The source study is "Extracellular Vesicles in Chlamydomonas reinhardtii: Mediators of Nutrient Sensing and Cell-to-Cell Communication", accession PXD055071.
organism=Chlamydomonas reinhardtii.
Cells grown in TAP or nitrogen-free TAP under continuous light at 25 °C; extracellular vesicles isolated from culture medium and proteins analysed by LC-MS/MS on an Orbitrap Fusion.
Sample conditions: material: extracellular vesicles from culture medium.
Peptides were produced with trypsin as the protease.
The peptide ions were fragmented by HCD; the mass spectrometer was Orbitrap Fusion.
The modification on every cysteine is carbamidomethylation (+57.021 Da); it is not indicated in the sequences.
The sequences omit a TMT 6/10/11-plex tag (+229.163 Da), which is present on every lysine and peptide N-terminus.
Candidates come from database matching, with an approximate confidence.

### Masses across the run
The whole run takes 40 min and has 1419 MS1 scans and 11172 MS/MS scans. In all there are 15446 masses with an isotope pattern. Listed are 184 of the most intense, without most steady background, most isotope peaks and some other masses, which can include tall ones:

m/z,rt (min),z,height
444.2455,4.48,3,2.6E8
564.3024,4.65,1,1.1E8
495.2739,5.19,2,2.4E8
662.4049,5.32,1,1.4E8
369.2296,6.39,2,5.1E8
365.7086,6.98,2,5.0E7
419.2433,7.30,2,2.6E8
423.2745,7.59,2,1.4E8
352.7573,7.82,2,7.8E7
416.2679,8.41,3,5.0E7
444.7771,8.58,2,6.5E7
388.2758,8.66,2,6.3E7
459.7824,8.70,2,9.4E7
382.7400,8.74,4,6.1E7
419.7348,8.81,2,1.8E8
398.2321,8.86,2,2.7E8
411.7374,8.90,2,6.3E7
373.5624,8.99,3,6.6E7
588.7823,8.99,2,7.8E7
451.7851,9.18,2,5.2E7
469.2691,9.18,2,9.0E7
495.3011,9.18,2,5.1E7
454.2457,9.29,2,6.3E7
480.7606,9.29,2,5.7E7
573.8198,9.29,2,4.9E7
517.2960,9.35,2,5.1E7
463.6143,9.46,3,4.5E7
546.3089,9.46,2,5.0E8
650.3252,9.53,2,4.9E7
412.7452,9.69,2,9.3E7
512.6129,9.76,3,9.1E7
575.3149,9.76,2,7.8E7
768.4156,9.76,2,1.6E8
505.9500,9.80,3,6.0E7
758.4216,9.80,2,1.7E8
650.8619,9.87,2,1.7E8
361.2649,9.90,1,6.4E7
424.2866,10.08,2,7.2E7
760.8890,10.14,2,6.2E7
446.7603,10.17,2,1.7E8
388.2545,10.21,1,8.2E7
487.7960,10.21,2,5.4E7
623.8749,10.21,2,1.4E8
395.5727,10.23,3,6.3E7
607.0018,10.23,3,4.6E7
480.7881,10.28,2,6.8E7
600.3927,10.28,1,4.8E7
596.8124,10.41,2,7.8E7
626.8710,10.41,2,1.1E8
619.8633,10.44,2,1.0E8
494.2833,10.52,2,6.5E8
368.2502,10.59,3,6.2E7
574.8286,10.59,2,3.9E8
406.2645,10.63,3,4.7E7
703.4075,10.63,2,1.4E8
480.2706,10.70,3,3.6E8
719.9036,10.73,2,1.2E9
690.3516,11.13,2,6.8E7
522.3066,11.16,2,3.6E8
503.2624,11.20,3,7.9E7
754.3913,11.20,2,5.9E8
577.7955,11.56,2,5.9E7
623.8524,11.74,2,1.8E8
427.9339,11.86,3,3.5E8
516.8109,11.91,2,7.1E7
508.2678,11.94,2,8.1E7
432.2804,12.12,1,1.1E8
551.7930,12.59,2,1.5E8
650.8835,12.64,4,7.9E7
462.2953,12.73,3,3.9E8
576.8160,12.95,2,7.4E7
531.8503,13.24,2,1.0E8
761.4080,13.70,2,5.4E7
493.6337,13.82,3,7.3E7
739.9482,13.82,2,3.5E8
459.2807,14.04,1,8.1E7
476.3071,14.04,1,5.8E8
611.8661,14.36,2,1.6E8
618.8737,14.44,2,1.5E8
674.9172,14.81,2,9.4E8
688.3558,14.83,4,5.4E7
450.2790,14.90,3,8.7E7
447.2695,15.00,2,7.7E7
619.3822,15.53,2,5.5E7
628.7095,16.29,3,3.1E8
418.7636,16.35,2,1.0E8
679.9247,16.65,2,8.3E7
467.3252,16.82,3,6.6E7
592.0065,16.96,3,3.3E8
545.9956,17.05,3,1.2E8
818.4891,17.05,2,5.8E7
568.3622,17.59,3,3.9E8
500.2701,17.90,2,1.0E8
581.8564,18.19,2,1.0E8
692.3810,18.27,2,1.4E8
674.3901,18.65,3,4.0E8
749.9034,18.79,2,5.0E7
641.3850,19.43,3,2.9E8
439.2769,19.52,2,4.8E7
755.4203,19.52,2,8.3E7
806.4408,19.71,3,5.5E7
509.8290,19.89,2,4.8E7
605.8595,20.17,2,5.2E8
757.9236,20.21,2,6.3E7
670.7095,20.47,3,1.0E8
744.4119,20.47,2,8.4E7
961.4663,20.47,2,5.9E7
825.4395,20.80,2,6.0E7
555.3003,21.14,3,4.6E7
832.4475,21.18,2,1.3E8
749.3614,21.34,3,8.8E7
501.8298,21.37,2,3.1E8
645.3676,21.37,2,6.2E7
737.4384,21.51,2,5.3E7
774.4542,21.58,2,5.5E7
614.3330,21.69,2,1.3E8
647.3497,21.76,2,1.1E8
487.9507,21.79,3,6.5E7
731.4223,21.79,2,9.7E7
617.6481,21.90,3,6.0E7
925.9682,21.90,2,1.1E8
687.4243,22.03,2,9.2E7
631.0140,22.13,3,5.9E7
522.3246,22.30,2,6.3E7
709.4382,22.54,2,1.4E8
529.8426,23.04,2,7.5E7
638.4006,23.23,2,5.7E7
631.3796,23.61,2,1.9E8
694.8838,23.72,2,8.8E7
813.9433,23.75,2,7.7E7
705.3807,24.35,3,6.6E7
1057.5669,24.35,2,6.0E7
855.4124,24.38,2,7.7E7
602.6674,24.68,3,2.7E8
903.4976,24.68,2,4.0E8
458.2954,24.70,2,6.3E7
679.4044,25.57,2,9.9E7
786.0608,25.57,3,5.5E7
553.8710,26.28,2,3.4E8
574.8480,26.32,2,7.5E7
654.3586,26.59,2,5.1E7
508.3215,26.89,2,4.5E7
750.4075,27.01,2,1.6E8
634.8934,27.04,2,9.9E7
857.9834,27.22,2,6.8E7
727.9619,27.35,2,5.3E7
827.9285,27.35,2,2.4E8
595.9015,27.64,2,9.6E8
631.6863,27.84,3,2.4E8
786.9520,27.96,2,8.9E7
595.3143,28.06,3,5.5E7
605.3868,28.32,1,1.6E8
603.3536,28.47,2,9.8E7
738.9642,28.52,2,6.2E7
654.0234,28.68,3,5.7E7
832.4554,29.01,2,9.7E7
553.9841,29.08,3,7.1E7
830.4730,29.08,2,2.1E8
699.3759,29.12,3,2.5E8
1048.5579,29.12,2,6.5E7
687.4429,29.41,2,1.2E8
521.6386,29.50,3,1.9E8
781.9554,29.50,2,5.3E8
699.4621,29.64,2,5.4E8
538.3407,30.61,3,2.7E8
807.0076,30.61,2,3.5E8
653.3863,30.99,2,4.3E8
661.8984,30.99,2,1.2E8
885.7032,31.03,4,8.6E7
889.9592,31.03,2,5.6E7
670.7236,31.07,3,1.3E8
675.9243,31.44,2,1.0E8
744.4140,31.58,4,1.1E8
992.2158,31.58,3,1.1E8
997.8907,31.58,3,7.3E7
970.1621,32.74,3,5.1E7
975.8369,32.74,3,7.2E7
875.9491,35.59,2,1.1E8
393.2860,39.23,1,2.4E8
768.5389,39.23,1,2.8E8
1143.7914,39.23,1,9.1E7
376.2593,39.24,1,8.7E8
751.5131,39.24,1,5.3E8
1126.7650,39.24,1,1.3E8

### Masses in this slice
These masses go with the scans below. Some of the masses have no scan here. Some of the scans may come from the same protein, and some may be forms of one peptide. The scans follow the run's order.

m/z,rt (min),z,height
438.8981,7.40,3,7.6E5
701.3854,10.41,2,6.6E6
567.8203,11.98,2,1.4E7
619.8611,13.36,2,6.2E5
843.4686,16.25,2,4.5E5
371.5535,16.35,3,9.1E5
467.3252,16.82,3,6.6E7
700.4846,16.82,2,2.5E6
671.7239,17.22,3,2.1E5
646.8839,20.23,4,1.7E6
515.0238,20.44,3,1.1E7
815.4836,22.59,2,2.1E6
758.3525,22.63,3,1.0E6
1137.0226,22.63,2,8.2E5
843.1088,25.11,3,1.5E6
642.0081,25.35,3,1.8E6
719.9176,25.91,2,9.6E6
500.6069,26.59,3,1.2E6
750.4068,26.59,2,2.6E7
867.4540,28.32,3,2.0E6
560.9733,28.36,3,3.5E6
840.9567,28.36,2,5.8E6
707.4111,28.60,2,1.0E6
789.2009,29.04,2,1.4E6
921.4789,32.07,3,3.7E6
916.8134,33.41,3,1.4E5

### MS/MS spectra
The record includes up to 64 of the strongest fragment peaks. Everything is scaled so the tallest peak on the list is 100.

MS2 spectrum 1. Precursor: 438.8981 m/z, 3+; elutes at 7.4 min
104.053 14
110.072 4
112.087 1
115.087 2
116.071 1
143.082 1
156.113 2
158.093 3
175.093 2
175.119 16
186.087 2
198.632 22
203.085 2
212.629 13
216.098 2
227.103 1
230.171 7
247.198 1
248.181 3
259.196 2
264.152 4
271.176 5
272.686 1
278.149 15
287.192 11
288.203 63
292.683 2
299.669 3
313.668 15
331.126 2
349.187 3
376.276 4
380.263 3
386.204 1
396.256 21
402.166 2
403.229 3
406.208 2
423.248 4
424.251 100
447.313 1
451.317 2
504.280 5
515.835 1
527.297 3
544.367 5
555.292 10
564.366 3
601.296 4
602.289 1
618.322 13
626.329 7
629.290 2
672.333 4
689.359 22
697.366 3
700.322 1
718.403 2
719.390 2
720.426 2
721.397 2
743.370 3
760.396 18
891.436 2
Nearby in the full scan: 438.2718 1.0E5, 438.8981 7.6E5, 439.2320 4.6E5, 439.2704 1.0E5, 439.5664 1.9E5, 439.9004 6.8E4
Peptide matches:
#1 GHMAANTDIR (almost certain, 99%)
Source protein: Acetyl-coenzyme A synthetase (CHLRE_07g353450v5, A8JFR9)
Labelled peaks:
175.119 y(1)
288.203 y(2)
403.229 y(3)
504.280 y(4)
618.322 y(5)
689.359 y(6)
760.396 y(7)
891.436 y(8)
287.192 b(1)
424.251 b(2)
212.629 b(2)++
555.292 b(3)
278.149 b(3)++
626.329 b(4)
313.668 b(4)++
697.366 b(5)
349.187 b(5)++
406.208 b(6)++
158.093 y(1)-NH3
271.176 y(2)-NH3
386.204 y(3)-NH3
601.296 y(5)-NH3
672.333 y(6)-NH3
743.370 y(7)-NH3
259.196 a(1)
396.256 a(2)
527.297 a(3)
115.087 AA-CO internal
143.082 AA internal
186.087 AN internal
203.085 MA internal
216.098 NT internal
331.126 NTD internal
402.166 ANTD internal
104.053 M immonium
110.072 H immonium
112.087 R-NH3 immonium
230.171 whole tag

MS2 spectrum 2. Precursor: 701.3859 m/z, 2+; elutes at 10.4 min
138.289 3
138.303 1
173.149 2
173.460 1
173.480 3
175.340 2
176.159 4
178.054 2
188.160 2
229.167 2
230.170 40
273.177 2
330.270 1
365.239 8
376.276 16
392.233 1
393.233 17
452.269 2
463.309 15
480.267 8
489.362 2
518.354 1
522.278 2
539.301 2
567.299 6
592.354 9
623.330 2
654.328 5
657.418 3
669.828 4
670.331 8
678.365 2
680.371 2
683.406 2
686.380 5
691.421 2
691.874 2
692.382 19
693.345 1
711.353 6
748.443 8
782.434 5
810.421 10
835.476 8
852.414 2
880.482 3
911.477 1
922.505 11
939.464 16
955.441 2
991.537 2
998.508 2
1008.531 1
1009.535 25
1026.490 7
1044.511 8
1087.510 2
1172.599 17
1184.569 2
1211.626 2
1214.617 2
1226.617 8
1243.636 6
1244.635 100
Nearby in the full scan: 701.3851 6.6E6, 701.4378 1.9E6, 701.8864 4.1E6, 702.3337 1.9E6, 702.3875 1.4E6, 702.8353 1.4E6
Peptide matches:
#1 YSSSGVESK (almost certain, 99%)
Source protein: 38 kDa ribosome-associated protein (Rap38, Q6Y682)
Labelled peaks:
376.276 y(1)
463.309 y(2)
592.354 y(3)
691.421 y(4)
748.443 y(5)
835.476 y(6)
922.505 y(7)
1009.535 y(8)
393.233 b(1)
480.267 b(2)
567.299 b(3)
654.328 b(4)
711.353 b(5)
810.421 b(6)
939.464 b(7)
1026.490 b(8)
991.537 y(8)-H2O
693.345 b(5)-H2O
365.239 a(1)
452.269 a(2)
539.301 a(3)
998.508 a(8)
692.382 precursor-H2O++
230.170 whole tag

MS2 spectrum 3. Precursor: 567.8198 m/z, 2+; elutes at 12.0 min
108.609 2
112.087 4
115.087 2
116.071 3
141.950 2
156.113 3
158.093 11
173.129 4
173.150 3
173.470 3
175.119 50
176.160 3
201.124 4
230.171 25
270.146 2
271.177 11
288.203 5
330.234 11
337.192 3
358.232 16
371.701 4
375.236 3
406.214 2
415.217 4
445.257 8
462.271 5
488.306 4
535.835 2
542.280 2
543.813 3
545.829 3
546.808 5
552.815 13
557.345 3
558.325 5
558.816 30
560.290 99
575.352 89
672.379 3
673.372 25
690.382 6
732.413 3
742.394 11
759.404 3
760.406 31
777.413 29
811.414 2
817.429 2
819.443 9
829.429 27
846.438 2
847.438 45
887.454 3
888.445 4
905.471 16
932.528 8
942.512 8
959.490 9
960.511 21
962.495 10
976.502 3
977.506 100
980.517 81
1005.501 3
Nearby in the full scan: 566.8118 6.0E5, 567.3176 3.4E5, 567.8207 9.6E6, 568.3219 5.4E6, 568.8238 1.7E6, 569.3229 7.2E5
Peptide matches:
#1 QSDLSSLR (almost certain, 99%)
Source protein: Acetyl-coenzyme A synthetase (CHLRE_07g353450v5, A8JFR9)
Labelled peaks:
175.119 y(1)
288.203 y(2)
375.236 y(3)
462.271 y(4)
575.352 y(5)
690.382 y(6)
777.413 y(7)
358.232 b(1)
445.257 b(2)
560.290 b(3)
673.372 b(4)
760.406 b(5)
847.438 b(6)
158.093 y(1)-NH3
271.177 y(2)-NH3
557.345 y(5)-H2O
558.325 y(5)-NH3
759.404 y(7)-H2O
542.280 b(3)-H2O
742.394 b(5)-H2O
829.429 b(6)-H2O
942.512 b(7)-H2O
330.234 a(1)
732.413 a(5)
819.443 a(6)
558.816 precursor-H2O++
173.129 LS-CO internal
201.124 LS internal
112.087 R-NH3 immonium
230.171 whole tag

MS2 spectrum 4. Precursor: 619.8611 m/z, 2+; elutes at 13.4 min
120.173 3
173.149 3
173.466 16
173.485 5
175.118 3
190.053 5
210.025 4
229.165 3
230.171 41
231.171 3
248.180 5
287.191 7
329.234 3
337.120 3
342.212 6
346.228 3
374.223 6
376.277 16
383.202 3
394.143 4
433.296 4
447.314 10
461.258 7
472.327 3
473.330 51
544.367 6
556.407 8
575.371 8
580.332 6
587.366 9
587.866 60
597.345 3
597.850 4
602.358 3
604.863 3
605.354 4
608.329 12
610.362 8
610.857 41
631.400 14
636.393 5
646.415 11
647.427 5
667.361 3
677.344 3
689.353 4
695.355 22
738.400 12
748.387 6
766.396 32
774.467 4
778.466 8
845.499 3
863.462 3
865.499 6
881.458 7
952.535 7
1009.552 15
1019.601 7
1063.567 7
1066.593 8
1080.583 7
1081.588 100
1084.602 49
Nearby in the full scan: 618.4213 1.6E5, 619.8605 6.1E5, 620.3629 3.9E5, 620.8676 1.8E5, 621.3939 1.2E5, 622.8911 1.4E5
Peptide matches:
#1 GSSFSAPK (almost certain, 99%)
Source protein: 38 kDa ribosome-associated protein (Rap38, Q6Y682)
Labelled peaks:
376.277 y(1)
473.330 y(2)
544.367 y(3)
631.400 y(4)
778.466 y(5)
865.499 y(6)
952.535 y(7)
287.191 b(1)
374.223 b(2)
461.258 b(3)
608.329 b(4)
695.355 b(5)
766.396 b(6)
677.344 b(5)-H2O
748.387 b(6)-H2O
346.228 a(2)
580.332 a(4)
667.361 a(5)
738.400 a(6)
610.857 precursor-H2O++
230.171 whole tag

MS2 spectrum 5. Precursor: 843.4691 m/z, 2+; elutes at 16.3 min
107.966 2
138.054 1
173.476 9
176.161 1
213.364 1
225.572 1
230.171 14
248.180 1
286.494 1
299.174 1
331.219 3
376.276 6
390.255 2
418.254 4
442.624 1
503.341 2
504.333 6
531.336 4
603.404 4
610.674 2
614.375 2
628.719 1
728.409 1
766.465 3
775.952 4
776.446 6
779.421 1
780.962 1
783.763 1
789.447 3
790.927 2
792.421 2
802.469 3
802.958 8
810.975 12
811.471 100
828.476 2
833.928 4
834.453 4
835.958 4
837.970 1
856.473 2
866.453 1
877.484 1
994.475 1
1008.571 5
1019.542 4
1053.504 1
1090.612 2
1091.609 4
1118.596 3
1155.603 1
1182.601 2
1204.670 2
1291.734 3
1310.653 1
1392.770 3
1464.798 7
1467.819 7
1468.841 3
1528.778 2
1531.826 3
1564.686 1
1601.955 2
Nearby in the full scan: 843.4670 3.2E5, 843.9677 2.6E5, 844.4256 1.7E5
Peptide matches:
#1 TSLM[+15.9949]NQYVQK (almost certain, 99%)
Source protein: GTP-binding protein YPTC5 (YPTC5, Q39573)
Labelled peaks:
376.276 y(1)
504.333 y(2)
603.404 y(3)
766.465 y(4)
1008.571 y(6)
1155.603 y(7)
331.219 b(1)
418.254 b(2)
531.336 b(3)
792.421 b(5)
1182.601 b(8)
1310.653 b(9)
877.484 y(5)-NH3
1091.609 y(7)-CH4SO
614.375 b(4)-CH4SO
728.409 b(5)-CH4SO
856.473 b(6)-CH4SO
1019.542 b(7)-CH4SO
390.255 a(2)
503.341 a(3)
811.471 precursor-CH4SO++
834.453 precursor-H2O++
230.171 whole tag

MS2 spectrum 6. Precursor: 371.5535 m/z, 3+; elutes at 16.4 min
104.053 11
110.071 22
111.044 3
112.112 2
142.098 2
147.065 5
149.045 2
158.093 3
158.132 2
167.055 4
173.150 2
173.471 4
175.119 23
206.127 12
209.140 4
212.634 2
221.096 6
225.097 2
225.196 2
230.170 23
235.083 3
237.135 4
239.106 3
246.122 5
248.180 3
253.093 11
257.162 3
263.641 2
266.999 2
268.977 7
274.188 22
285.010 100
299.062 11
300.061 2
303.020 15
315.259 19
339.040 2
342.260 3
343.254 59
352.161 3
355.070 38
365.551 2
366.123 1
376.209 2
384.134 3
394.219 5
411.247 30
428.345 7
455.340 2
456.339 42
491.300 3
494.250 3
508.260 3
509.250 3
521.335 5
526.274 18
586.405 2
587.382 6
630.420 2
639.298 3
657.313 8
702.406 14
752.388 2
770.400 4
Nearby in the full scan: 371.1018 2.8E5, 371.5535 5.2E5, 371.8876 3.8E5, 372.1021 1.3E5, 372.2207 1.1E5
Peptide matches:
#1 LLMDHVR (almost certain, 99%)
Source protein: Acetyl-coenzyme A synthetase (CHLRE_07g353450v5, A8JFR9)
Labelled peaks:
175.119 y(1)
274.188 y(2)
411.247 y(3)
206.127 y(3)++
526.274 y(4)
263.641 y(4)++
657.313 y(5)
770.400 y(6)
343.254 b(1)
456.339 b(2)
587.382 b(3)
702.406 b(4)
158.093 y(1)-NH3
257.162 y(2)-NH3
394.219 y(3)-NH3
508.260 y(4)-H2O
509.250 y(4)-NH3
639.298 y(5)-H2O
752.388 y(6)-H2O
315.259 a(1)
428.345 a(2)
365.551 precursor-H2O+++
209.140 HV-CO internal
225.097 DH-CO internal
237.135 HV internal
253.093 DH internal
352.161 DHV internal
384.134 MDH internal
104.053 M immonium
110.071 H immonium
230.170 whole tag

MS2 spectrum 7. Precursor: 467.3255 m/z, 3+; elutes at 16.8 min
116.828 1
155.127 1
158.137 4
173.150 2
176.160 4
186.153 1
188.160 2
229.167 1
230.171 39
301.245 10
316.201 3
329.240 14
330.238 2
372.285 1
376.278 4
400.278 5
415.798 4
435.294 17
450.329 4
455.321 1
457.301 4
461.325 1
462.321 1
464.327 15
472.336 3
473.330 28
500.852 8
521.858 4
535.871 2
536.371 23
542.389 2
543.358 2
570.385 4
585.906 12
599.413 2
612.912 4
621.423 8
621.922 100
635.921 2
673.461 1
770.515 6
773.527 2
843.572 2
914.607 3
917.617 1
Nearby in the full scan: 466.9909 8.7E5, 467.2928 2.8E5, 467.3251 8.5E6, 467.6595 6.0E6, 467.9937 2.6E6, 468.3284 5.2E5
Peptide matches:
#1 VAGLKPK (almost certain, 99%)
Source protein: Peptidase C1A papain C-terminal domain-containing protein (CHLRE_17g697300v5, A0A2K3CNP0)
Labelled peaks:
376.278 y(1)
473.330 y(2)
415.798 y(3)++
472.336 y(4)++
500.852 y(5)++
536.371 y(6)++
329.240 b(1)
400.278 b(2)
457.301 b(3)
570.385 b(4)
464.327 b(5)++
455.321 b(5)-H2O++
301.245 a(1)
372.285 a(2)
542.389 a(4)
461.325 precursor-H2O+++
599.413 AGLK internal
230.171 whole tag

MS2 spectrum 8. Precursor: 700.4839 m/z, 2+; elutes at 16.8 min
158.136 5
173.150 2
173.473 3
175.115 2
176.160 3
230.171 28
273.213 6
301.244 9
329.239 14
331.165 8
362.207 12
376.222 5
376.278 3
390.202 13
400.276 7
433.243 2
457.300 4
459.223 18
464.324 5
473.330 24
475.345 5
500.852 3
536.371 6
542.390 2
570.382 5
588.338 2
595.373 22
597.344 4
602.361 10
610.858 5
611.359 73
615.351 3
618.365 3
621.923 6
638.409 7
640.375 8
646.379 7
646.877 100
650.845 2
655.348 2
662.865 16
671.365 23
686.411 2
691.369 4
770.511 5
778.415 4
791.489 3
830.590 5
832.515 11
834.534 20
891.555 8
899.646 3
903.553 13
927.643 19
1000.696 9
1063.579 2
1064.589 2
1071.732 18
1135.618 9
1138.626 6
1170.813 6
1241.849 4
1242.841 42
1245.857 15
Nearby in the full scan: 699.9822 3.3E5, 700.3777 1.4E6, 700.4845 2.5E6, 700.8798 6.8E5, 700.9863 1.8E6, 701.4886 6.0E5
Same neutral mass as scan 7, in a different charge state and at about the same time. Shared peaks include that scan's b(2), b(3), b(4), b(5)++, y(1), y(2), y(5)++ and y(6)++.
Peptide matches:
#1 VAGLKPK (almost certain, 99%)
Source protein: Peptidase C1A papain C-terminal domain-containing protein (CHLRE_17g697300v5, A0A2K3CNP0)
Labelled peaks:
376.278 y(1)
473.330 y(2)
830.590 y(3)
1000.696 y(5)
500.852 y(5)++
1071.732 y(6)
536.371 y(6)++
329.239 b(1)
400.276 b(2)
457.300 b(3)
570.382 b(4)
927.643 b(5)
464.324 b(5)++
301.244 a(1)
542.390 a(4)
899.646 a(5)
230.171 whole tag

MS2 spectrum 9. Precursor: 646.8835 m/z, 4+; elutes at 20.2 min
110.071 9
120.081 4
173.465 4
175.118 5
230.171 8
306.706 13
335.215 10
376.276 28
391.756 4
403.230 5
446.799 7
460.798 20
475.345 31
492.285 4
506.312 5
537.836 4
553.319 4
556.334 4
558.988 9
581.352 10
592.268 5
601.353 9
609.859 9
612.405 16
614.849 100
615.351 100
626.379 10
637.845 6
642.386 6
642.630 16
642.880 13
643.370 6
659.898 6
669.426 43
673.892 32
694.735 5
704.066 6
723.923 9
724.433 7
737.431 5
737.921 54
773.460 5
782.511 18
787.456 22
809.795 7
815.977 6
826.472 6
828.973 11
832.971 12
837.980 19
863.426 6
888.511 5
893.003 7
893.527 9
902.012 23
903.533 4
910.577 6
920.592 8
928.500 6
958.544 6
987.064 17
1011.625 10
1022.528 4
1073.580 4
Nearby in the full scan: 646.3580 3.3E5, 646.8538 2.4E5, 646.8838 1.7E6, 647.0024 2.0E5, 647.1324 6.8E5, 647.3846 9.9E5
Peptide matches:
#1 AGRPIPVPGSGQQVTQLGHVK (almost certain, 99%)
Source protein: 38 kDa ribosome-associated protein (Rap38, Q6Y682)
Labelled peaks:
376.276 y(1)
475.345 y(2)
612.405 y(3)
306.706 y(3)++
669.426 y(4)
335.215 y(4)++
782.511 y(5)
391.756 y(5)++
910.577 y(6)
1011.625 y(7)
506.312 y(7)++
832.971 y(14)++
920.592 b(7)
460.798 b(7)++
537.836 b(9)++
581.352 b(10)++
609.859 b(11)++
673.892 b(12)++
737.921 b(13)++
787.456 b(14)++
837.980 b(15)++
902.012 b(16)++
958.544 b(17)++
987.064 b(18)++
704.066 b(19)+++
601.353 b(11)-NH3++
828.973 b(15)-H2O++
893.003 b(16)-H2O++
642.386 precursor-H2O++++
642.630 precursor-NH3++++
110.071 H immonium
230.171 whole tag
642.880 precursor-NH3++++ isotope

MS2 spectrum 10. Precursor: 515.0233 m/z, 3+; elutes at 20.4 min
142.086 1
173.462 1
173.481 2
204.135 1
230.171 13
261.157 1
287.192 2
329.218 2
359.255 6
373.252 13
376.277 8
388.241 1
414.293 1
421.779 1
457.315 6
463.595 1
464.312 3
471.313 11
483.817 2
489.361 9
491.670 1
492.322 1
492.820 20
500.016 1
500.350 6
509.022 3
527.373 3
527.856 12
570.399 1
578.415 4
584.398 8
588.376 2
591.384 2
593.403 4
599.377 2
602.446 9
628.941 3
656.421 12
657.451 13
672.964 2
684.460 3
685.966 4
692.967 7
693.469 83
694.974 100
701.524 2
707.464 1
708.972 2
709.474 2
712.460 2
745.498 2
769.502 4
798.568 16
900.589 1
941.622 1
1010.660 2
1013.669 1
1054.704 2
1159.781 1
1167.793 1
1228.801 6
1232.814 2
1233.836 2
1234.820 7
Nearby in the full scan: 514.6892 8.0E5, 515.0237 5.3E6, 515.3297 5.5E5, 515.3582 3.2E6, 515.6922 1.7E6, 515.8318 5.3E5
Peptide matches:
#1 GTKPVLLK (almost certain, 99%)
Source protein: Acetyl-coenzyme A synthetase (CHLRE_07g353450v5, A8JFR9)
Labelled peaks:
376.277 y(1)
489.361 y(2)
602.446 y(3)
798.568 y(5)
578.415 y(6)++
628.941 y(7)++
287.192 b(1)
388.241 b(2)
745.498 b(3)
373.252 b(3)++
421.779 b(4)++
941.622 b(5)
471.313 b(5)++
1054.704 b(6)
527.856 b(6)++
1167.793 b(7)
584.398 b(7)++
509.022 precursor-H2O+++
230.171 whole tag

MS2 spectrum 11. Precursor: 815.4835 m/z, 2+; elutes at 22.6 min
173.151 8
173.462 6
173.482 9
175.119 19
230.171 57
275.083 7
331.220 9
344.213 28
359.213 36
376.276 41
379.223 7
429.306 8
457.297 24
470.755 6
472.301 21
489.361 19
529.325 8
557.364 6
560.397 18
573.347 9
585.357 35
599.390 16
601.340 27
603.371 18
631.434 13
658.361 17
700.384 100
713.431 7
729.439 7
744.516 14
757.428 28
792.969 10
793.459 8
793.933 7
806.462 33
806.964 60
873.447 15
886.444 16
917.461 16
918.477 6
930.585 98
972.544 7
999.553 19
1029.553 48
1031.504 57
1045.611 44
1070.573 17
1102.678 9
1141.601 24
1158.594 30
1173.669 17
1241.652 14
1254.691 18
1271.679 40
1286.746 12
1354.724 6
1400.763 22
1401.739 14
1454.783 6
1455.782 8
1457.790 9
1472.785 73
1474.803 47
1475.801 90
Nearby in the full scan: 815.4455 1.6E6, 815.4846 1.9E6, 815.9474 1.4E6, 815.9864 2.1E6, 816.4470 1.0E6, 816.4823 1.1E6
Peptide matches:
#1 NLQN[+0.9840]GELAAIK (almost certain, 99%)
Source protein: Protein kinase domain-containing protein (CHLRE_11g481000v5, A0A2K3D8P8)
Labelled peaks:
376.276 y(1)
489.361 y(2)
560.397 y(3)
631.434 y(4)
744.516 y(5)
930.585 y(7)
1045.611 y(8)
1173.669 y(9)
1286.746 y(10)
344.213 b(1)
457.297 b(2)
585.357 b(3)
700.384 b(4)
886.444 b(6)
1070.573 b(8)
1141.601 b(9)
1254.691 b(10)
429.306 a(2)
557.364 a(3)
806.964 precursor-NH3++
230.171 whole tag

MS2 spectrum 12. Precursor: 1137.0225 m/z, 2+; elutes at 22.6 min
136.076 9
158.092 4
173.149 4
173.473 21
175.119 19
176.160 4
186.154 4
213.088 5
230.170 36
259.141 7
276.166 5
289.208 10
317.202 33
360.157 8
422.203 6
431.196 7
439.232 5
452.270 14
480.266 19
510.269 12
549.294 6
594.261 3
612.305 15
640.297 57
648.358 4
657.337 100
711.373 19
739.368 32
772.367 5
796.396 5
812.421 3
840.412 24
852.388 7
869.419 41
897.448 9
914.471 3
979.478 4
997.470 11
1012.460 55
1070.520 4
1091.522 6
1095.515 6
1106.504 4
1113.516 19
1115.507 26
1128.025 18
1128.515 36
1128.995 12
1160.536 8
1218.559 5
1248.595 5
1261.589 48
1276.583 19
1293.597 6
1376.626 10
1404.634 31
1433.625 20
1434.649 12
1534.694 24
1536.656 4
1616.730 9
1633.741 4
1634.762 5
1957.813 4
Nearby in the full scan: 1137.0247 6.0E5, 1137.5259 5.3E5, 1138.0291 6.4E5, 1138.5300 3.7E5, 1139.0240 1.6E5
Peptide matches:
#1 SYCVTGDTYQPDFAYTR (almost certain, 99%)
Source protein: Peptidase C1A papain C-terminal domain-containing protein (CHLRE_17g697300v5, A0A2K3CNP0)
Labelled peaks:
175.119 y(1)
276.166 y(2)
439.232 y(3)
510.269 y(4)
657.337 y(5)
772.367 y(6)
869.419 y(7)
997.470 y(8)
1160.536 y(9)
1261.589 y(10)
1376.626 y(11)
1433.625 y(12)
1534.694 y(13)
1633.741 y(14)
317.202 b(1)
480.266 b(2)
640.297 b(3)
739.368 b(4)
840.412 b(5)
897.448 b(6)
1012.460 b(7)
1113.516 b(8)
1276.583 b(9)
1404.634 b(10)
1616.730 b(12)
158.092 y(1)-NH3
259.141 y(2)-NH3
422.203 y(3)-NH3
852.388 y(7)-NH3
979.478 y(8)-H2O
1095.515 b(8)-H2O
289.208 a(1)
452.270 a(2)
612.305 a(3)
711.373 a(4)
812.421 a(5)
1128.025 precursor-H2O++
1128.515 precursor-NH3++
213.088 PD internal
360.157 PDF internal
431.196 PDFA internal
594.261 PDFAY internal
136.076 Y immonium
230.170 whole tag

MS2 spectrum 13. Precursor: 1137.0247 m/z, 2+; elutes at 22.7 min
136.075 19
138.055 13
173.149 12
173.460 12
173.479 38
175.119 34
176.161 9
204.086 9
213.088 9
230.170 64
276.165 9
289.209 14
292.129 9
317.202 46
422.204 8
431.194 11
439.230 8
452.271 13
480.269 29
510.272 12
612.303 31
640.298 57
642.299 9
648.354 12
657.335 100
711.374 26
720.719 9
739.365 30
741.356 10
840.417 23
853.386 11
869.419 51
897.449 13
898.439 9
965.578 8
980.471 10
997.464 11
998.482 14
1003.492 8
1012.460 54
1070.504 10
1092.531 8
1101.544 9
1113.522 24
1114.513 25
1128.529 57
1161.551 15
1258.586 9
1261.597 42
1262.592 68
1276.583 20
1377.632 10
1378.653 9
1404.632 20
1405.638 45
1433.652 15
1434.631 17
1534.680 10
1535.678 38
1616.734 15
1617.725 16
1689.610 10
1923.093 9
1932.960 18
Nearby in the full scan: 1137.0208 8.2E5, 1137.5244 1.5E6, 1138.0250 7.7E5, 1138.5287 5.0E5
The same precursor as scan 12 and at about the same time. The peaks in common include that scan's y(3), y(4), y(5), y(7), y(8), y(10), y(12) and y(13).
Peptide matches:
#1 SYCVTGDTYQPDFAYTR (almost certain, 99%)
Source protein: Peptidase C1A papain C-terminal domain-containing protein (CHLRE_17g697300v5, A0A2K3CNP0)
Labelled peaks:
175.119 y(1)
276.165 y(2)
439.230 y(3)
510.272 y(4)
657.335 y(5)
869.419 y(7)
997.464 y(8)
1261.597 y(10)
1433.652 y(12)
1534.680 y(13)
317.202 b(1)
480.269 b(2)
640.298 b(3)
739.365 b(4)
840.417 b(5)
897.449 b(6)
1012.460 b(7)
1113.522 b(8)
1276.583 b(9)
1404.632 b(10)
1616.734 b(12)
422.204 y(3)-NH3
1258.586 b(9)-H2O
289.209 a(1)
452.271 a(2)
612.303 a(3)
711.374 a(4)
1128.529 precursor-NH3++
213.088 PD internal
292.129 YQ internal
431.194 PDFA internal
136.075 Y immonium
230.170 whole tag
1617.725 b(12) isotope

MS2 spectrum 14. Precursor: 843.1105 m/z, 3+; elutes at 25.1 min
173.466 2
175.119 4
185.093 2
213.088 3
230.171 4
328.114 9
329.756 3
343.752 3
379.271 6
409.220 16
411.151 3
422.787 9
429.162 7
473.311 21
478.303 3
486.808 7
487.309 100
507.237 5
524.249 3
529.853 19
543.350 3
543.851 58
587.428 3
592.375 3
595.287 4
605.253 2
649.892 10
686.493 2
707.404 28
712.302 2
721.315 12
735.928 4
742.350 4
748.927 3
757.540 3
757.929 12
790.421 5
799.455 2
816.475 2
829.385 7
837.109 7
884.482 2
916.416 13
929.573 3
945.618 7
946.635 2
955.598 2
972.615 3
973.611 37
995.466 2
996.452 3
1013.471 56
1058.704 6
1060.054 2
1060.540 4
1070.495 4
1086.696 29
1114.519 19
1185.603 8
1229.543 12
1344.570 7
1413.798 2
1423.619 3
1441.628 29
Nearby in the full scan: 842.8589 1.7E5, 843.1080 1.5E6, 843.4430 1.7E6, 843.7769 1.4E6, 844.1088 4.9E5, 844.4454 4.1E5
Peptide matches:
#1 KVASEIPDDTPSSFADFSR (almost certain, 99%)
Source protein: 38 kDa ribosome-associated protein (Rap38, Q6Y682)
Labelled peaks:
175.119 y(1)
409.220 y(3)
524.249 y(4)
595.287 y(5)
742.350 y(6)
829.385 y(7)
916.416 y(8)
1013.471 y(9)
507.237 y(9)++
1114.519 y(10)
1229.543 y(11)
1344.570 y(12)
1441.628 y(13)
721.315 y(13)++
587.428 b(1)
686.493 b(2)
343.752 b(2)++
757.540 b(3)
379.271 b(3)++
422.787 b(4)++
973.611 b(5)
487.309 b(5)++
1086.696 b(6)
543.851 b(6)++
592.375 b(7)++
649.892 b(8)++
1413.798 b(9)
707.404 b(9)++
757.929 b(10)++
1060.054 b(16)++
995.466 y(9)-H2O
996.452 y(9)-NH3
1423.619 y(13)-H2O
955.598 b(5)-H2O
478.303 b(5)-H2O++
748.927 b(10)-H2O++
884.482 b(13)-H2O++
945.618 a(5)
1058.704 a(6)
837.109 precursor-H2O+++
185.093 PS internal
213.088 PD internal
328.114 PDD internal
429.162 PDDT internal
605.253 PSSFAD internal
230.171 whole tag

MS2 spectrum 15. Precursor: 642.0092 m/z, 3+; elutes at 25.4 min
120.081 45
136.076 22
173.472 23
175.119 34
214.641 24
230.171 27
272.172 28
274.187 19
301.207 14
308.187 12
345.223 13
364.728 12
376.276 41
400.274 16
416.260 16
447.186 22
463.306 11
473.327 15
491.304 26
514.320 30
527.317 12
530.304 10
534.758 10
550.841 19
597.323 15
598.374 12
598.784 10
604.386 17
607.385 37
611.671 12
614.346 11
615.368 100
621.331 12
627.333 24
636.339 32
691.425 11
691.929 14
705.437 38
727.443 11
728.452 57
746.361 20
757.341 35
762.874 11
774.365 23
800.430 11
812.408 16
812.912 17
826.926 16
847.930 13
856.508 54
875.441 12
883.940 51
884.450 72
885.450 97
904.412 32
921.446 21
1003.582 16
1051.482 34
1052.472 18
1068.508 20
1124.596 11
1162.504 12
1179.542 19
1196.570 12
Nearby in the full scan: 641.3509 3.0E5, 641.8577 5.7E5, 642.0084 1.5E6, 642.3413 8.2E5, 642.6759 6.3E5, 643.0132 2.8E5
Peptide matches:
#1 AVNTLQFFCGERPR (almost certain, 99%)
Source protein: Peptidase C1A papain C-terminal domain-containing protein (CHLRE_17g697300v5, A0A2K3CNP0)
Labelled peaks:
175.119 y(1)
272.172 y(2)
214.641 y(3)++
614.346 y(5)
774.365 y(6)
921.446 y(7)
1068.508 y(8)
534.758 y(8)++
1196.570 y(9)
598.784 y(9)++
762.874 y(12)++
812.408 y(13)++
301.207 b(1)
400.274 b(2)
514.320 b(3)
615.368 b(4)
728.452 b(5)
856.508 b(6)
1003.582 b(7)
826.926 b(12)++
875.441 b(13)++
757.341 y(6)-NH3
904.412 y(7)-NH3
1051.482 y(8)-NH3
1179.542 y(9)-NH3
636.339 precursor-NH3+++
120.081 F immonium
230.171 whole tag
812.912 y(13)++ isotope

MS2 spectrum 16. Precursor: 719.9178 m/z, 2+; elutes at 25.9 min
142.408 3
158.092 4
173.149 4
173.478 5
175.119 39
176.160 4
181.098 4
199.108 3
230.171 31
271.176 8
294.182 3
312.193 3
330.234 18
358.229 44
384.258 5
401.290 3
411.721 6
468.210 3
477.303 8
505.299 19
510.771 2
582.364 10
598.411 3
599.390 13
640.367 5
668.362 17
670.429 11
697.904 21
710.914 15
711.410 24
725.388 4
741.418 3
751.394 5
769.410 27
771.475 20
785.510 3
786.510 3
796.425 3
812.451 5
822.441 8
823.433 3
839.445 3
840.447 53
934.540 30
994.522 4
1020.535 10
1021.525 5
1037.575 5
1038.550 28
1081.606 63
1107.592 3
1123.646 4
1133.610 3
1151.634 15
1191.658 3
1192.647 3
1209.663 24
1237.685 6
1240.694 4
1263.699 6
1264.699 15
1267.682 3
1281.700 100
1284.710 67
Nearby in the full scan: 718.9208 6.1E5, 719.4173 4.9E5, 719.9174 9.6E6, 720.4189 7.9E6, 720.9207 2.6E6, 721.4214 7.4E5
Peptide matches:
#1 QFYTAPTLLR (almost certain, 99%)
Source protein: Acetyl-coenzyme A synthetase (CHLRE_07g353450v5, A8JFR9)
Labelled peaks:
175.119 y(1)
401.290 y(3)
599.390 y(5)
670.429 y(6)
771.475 y(7)
934.540 y(8)
1081.606 y(9)
358.229 b(1)
505.299 b(2)
668.362 b(3)
769.410 b(4)
840.447 b(5)
1038.550 b(7)
1151.634 b(8)
158.092 y(1)-NH3
271.176 y(2)-NH3
384.258 y(3)-NH3
582.364 y(5)-NH3
751.394 b(4)-H2O
822.441 b(5)-H2O
1020.535 b(7)-H2O
1021.525 b(7)-NH3
330.234 a(1)
477.303 a(2)
640.367 a(3)
741.418 a(4)
812.451 a(5)
1123.646 a(8)
710.914 precursor-H2O++
711.410 precursor-NH3++
181.098 PT-H2O internal
199.108 PT internal
294.182 PTL-H2O internal
312.193 PTL internal
230.171 whole tag

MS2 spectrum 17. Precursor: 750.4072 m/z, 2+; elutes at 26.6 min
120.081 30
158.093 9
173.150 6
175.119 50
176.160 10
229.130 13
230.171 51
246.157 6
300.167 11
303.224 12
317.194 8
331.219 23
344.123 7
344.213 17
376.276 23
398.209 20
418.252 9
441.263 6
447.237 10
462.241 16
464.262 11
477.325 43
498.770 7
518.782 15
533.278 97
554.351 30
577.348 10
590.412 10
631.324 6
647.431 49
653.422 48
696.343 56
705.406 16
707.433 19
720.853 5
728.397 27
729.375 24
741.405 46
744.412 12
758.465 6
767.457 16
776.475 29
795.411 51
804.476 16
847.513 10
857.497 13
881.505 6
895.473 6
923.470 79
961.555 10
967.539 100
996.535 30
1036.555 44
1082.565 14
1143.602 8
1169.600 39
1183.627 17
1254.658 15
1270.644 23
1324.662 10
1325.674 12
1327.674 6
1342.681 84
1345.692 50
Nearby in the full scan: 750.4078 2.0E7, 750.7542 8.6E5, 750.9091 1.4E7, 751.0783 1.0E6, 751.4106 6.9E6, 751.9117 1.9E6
Peptide matches:
#1 TSDYVQLFAAR (almost certain, 99%)
Source protein: Uncharacterized protein (CHLRE_08g360900v5, A8J493)
Labelled peaks:
175.119 y(1)
246.157 y(2)
317.194 y(3)
464.262 y(4)
577.348 y(5)
705.406 y(6)
804.476 y(7)
967.539 y(8)
1082.565 y(9)
1169.600 y(10)
331.219 b(1)
418.252 b(2)
533.278 b(3)
696.343 b(4)
795.411 b(5)
923.470 b(6)
1036.555 b(7)
1183.627 b(8)
1254.658 b(9)
158.093 y(1)-NH3
229.130 y(2)-NH3
300.167 y(3)-NH3
447.237 y(4)-NH3
303.224 a(1)
895.473 a(6)
741.405 precursor-H2O++
120.081 F immonium
230.171 whole tag

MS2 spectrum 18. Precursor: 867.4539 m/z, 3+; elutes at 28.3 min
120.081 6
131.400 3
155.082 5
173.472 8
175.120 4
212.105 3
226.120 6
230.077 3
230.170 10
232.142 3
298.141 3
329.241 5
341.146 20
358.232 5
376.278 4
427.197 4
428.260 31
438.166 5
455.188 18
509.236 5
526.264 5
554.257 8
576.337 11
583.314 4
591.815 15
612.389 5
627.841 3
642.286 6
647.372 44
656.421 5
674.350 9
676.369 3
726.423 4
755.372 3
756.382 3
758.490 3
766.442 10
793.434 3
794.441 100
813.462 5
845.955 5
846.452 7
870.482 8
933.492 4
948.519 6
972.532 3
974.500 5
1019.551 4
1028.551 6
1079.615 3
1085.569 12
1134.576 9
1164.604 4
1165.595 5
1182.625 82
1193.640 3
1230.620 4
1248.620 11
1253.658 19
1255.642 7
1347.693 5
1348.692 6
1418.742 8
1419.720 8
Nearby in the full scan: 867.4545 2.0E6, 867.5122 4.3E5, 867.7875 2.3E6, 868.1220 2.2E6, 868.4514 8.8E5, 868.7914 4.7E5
Peptide matches:
#1 QAFAFPGADNVAPGGTGSNALPVGR (almost certain, 99%)
Source protein: Peptidase C1A papain C-terminal domain-containing protein (CHLRE_17g697300v5, A0A2K3CNP0)
Labelled peaks:
175.120 y(1)
232.142 y(2)
428.260 y(4)
612.389 y(6)
726.423 y(7)
813.462 y(8)
870.482 y(9)
1028.551 y(11)
1085.569 y(12)
1182.625 y(13)
591.815 y(13)++
1253.658 y(14)
358.232 b(1)
576.337 b(3)
647.372 b(4)
794.441 b(5)
948.519 b(7)
1019.551 b(8)
1134.576 b(9)
1248.620 b(10)
1347.693 b(11)
1418.742 b(12)
1164.604 y(13)-H2O
1165.595 y(13)-NH3
1230.620 b(10)-H2O
766.442 a(5)
155.082 PG internal
212.105 PGG internal
226.120 PGA internal
230.077 DN internal
341.146 PGAD internal
455.188 PGADN internal
554.257 PGADNV internal
120.081 F immonium
230.170 whole tag
1348.692 b(11) isotope

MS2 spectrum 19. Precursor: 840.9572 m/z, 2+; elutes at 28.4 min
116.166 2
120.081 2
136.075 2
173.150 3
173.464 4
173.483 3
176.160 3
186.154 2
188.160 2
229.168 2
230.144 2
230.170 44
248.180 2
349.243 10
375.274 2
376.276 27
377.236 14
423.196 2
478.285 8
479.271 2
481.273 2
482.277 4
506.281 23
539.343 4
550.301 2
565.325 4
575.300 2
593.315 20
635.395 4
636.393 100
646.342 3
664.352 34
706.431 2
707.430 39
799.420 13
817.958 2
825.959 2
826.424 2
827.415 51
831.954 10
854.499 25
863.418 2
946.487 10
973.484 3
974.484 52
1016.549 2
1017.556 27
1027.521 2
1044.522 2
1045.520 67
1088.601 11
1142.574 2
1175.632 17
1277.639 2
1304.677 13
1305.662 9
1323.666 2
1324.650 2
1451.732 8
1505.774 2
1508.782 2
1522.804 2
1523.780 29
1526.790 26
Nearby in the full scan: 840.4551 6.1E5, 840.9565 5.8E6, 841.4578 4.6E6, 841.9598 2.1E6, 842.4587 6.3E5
Peptide matches:
#1 FESAYFAPYK (almost certain, 99%)
Source protein: Acetyl-coenzyme A synthetase (CHLRE_07g353450v5, A8JFR9)
Labelled peaks:
376.276 y(1)
539.343 y(2)
636.393 y(3)
707.430 y(4)
854.499 y(5)
1017.556 y(6)
1088.601 y(7)
1175.632 y(8)
1304.677 y(9)
377.236 b(1)
506.281 b(2)
593.315 b(3)
664.352 b(4)
827.415 b(5)
974.484 b(6)
1045.520 b(7)
1142.574 b(8)
575.300 b(3)-H2O
646.342 b(4)-H2O
349.243 a(1)
478.285 a(2)
565.325 a(3)
799.420 a(5)
946.487 a(6)
831.954 precursor-H2O++
120.081 F immonium
136.075 Y immonium
230.170 whole tag

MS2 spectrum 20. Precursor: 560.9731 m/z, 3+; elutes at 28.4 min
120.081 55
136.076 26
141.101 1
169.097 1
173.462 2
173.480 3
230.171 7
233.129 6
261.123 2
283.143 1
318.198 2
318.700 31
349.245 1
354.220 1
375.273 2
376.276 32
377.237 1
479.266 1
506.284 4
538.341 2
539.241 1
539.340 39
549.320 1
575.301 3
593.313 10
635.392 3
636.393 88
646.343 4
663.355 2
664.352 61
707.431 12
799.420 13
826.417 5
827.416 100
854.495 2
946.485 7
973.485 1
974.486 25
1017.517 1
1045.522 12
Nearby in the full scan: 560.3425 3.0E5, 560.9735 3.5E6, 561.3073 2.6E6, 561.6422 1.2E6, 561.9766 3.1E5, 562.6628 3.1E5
The same neutral mass as scan 19, at another charge and at about the same time. Shared peaks include that scan's b(5), b(6), b(7), y(1), y(2), y(3), y(4) and y(5).
Peptide matches:
#1 FESAYFAPYK (almost certain, 99%)
Source protein: Acetyl-coenzyme A synthetase (CHLRE_07g353450v5, A8JFR9)
Labelled peaks:
376.276 y(1)
539.340 y(2)
636.393 y(3)
318.700 y(3)++
707.431 y(4)
354.220 y(4)++
854.495 y(5)
377.237 b(1)
506.284 b(2)
593.313 b(3)
664.352 b(4)
827.416 b(5)
974.486 b(6)
1045.522 b(7)
575.301 b(3)-H2O
646.343 b(4)-H2O
349.245 a(1)
799.420 a(5)
946.485 a(6)
141.101 AP-CO internal
169.097 AP internal
233.129 PY-CO internal
261.123 PY internal
120.081 F immonium
136.076 Y immonium
230.171 whole tag

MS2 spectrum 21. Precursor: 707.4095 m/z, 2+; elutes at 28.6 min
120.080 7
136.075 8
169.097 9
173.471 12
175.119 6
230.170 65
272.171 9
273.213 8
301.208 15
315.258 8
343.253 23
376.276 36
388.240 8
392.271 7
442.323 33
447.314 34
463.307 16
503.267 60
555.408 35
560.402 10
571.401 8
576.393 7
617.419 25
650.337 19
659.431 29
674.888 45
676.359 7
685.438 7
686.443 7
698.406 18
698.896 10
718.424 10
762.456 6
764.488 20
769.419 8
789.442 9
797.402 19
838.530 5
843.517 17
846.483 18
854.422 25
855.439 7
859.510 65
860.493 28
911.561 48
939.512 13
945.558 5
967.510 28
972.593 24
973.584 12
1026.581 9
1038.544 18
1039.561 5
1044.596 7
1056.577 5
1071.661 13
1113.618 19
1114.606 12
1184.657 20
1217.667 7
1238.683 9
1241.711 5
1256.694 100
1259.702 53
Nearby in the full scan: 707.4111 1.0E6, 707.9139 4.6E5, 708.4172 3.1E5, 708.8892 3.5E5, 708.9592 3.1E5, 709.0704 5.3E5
Peptide matches:
#1 ASDFFGIAK (almost certain, 99%)
Source protein: Uncharacterized protein (CHLRE_12g513500v5, A0A2K3D3K4)
Labelled peaks:
376.276 y(1)
447.314 y(2)
560.402 y(3)
617.419 y(4)
764.488 y(5)
911.561 y(6)
1026.581 y(7)
1113.618 y(8)
301.208 b(1)
388.240 b(2)
503.267 b(3)
650.337 b(4)
797.402 b(5)
854.422 b(6)
967.510 b(7)
1038.544 b(8)
273.213 a(1)
939.512 a(7)
698.406 precursor-H2O++
698.896 precursor-NH3++
120.080 F immonium
230.170 whole tag

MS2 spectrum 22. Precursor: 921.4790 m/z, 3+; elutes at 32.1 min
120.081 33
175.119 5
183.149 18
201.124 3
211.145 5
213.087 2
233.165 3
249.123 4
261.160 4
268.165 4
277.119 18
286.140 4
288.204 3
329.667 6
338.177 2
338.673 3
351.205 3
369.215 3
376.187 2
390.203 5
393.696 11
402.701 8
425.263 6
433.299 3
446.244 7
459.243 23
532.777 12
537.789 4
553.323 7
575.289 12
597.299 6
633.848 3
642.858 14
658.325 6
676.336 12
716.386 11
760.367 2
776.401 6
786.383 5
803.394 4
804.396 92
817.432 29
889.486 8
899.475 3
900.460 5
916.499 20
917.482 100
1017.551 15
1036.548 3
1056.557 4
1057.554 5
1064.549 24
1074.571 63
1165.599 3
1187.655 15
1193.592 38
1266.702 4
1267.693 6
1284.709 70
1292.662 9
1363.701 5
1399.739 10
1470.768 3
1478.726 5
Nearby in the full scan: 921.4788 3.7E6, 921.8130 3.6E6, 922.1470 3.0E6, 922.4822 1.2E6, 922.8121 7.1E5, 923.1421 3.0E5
Peptide matches:
#1 TDETQLFEVADPIGTVTYQHLR (almost certain, 99%)
Source protein: Peptidase C1A papain C-terminal domain-containing protein (CHLRE_17g697300v5, A0A2K3CNP0)
Labelled peaks:
175.119 y(1)
288.204 y(2)
425.263 y(3)
553.323 y(4)
716.386 y(5)
817.432 y(6)
916.499 y(7)
1017.551 y(8)
1074.571 y(9)
537.789 y(9)++
1187.655 y(10)
1284.709 y(11)
642.858 y(11)++
1399.739 y(12)
1470.768 y(13)
446.244 b(2)
575.289 b(3)
676.336 b(4)
804.396 b(5)
917.482 b(6)
1064.549 b(7)
1193.592 b(8)
1292.662 b(9)
1363.701 b(10)
1478.726 b(11)
1056.557 y(9)-H2O
1057.554 y(9)-NH3
1266.702 y(11)-H2O
1267.693 y(11)-NH3
633.848 y(11)-H2O++
658.325 b(4)-H2O
786.383 b(5)-H2O
899.475 b(6)-H2O
900.460 b(6)-NH3
776.401 a(5)
889.486 a(6)
1036.548 a(7)
1165.599 a(8)
183.149 PI-CO internal
201.124 TV internal
211.145 PI internal
213.087 DP internal
233.165 LF-CO internal
249.123 FE-CO internal
261.160 LF internal
268.165 PIG internal
277.119 FE internal
286.140 VAD internal
369.215 PIGT internal
376.187 FEV internal
390.203 LFE internal
120.081 F immonium

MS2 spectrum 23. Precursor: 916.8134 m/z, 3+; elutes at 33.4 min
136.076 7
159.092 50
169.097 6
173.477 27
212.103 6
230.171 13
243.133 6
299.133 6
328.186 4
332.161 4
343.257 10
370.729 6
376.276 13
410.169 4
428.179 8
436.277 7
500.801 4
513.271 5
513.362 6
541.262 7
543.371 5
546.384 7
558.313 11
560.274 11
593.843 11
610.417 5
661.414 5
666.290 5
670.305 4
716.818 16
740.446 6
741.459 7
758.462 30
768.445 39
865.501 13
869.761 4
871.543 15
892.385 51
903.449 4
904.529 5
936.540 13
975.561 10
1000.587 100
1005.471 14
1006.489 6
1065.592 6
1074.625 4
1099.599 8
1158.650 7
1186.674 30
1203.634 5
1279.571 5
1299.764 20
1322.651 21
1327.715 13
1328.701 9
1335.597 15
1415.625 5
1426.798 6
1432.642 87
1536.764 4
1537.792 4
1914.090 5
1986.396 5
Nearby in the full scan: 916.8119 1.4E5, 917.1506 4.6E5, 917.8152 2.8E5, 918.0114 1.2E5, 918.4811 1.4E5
Peptide matches:
#1 EAGAPLPAYIDVPCAEGFDAVK (almost certain, 98%)
Source protein: Peptidase C1A papain C-terminal domain-containing protein (CHLRE_17g697300v5, A0A2K3CNP0)
Labelled peaks:
376.276 y(1)
546.384 y(3)
661.414 y(4)
1065.592 y(8)
1322.651 y(10)
1536.764 y(12)
558.313 b(4)
768.445 b(6)
865.501 b(7)
936.540 b(8)
1099.599 b(9)
1327.715 b(11)
1426.798 b(12)
136.076 Y immonium
230.171 whole tag

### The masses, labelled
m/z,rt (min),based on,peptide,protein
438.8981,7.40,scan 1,GHMAANTDIR,Acetyl-coenzyme A synthetase (A8JFR9)
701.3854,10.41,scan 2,YSSSGVESK,Rap38
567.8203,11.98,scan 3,QSDLSSLR,Acetyl-coenzyme A synthetase (A8JFR9)
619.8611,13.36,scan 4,GSSFSAPK,Rap38
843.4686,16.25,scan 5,TSLM[+15.9949]NQYVQK,YPTC5
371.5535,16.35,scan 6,LLMDHVR,Acetyl-coenzyme A synthetase (A8JFR9)
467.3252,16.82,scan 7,VAGLKPK,Peptidase C1A papain C-terminal domain-containing protein (A0A2K3CNP0)
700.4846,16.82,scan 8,VAGLKPK,Peptidase C1A papain C-terminal domain-containing protein (A0A2K3CNP0)
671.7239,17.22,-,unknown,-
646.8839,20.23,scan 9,AGRPIPVPGSGQQVTQLGHVK,Rap38
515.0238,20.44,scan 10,GTKPVLLK,Acetyl-coenzyme A synthetase (A8JFR9)
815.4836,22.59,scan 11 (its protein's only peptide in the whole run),NLQN[+0.9840]GELAAIK,Protein kinase domain-containing protein (A0A2K3D8P8) (rests on one peptide)
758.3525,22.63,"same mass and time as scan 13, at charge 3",SYCVTGDTYQPDFAYTR,Peptidase C1A papain C-terminal domain-containing protein (A0A2K3CNP0)
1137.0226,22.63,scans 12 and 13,SYCVTGDTYQPDFAYTR,Peptidase C1A papain C-terminal domain-containing protein (A0A2K3CNP0)
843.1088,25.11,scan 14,KVASEIPDDTPSSFADFSR,Rap38
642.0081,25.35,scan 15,AVNTLQFFCGERPR,Peptidase C1A papain C-terminal domain-containing protein (A0A2K3CNP0)
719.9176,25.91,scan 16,QFYTAPTLLR,Acetyl-coenzyme A synthetase (A8JFR9)
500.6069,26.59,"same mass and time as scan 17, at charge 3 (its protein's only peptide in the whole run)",TSDYVQLFAAR,Uncharacterized protein (A8J493) (rests on one peptide)
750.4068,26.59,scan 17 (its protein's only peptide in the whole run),TSDYVQLFAAR,Uncharacterized protein (A8J493) (rests on one peptide)
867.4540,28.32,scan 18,QAFAFPGADNVAPGGTGSNALPVGR,Peptidase C1A papain C-terminal domain-containing protein (A0A2K3CNP0)
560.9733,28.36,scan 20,FESAYFAPYK,Acetyl-coenzyme A synthetase (A8JFR9)
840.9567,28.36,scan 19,FESAYFAPYK,Acetyl-coenzyme A synthetase (A8JFR9)
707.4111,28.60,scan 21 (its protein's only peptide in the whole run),ASDFFGIAK,Uncharacterized protein (A0A2K3D3K4) (rests on one peptide)
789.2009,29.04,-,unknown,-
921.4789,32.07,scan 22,TDETQLFEVADPIGTVTYQHLR,Peptidase C1A papain C-terminal domain-containing protein (A0A2K3CNP0)
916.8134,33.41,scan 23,EAGAPLPAYIDVPCAEGFDAVK,Peptidase C1A papain C-terminal domain-containing protein (A0A2K3CNP0)

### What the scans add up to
- Scans 1, 3, 6, 10, 16, 19 and 20: 6 peptides of Acetyl-coenzyme A synthetase (CHLRE_07g353450v5, A8JFR9). These scans cover residues 62-71, 203-210, 370-379, 391-398, 504-513 and 598-604 of its 667 residues.
- Scans 2, 4, 9 and 14: 4 peptides of 38 kDa ribosome-associated protein (Rap38, Q6Y682). These scans cover residues 51-59, 94-112, 237-257 and 382-389 of its 401 residues.
- Scans 7, 8, 12, 13, 15, 18, 22 and 23: 6 peptides of Peptidase C1A papain C-terminal domain-containing protein (CHLRE_17g697300v5, A0A2K3CNP0). These scans cover residues 957-981, 1001-1017, 1228-1249, 1261-1267, 1667-1688 and 1782-1795 of its 2118 residues.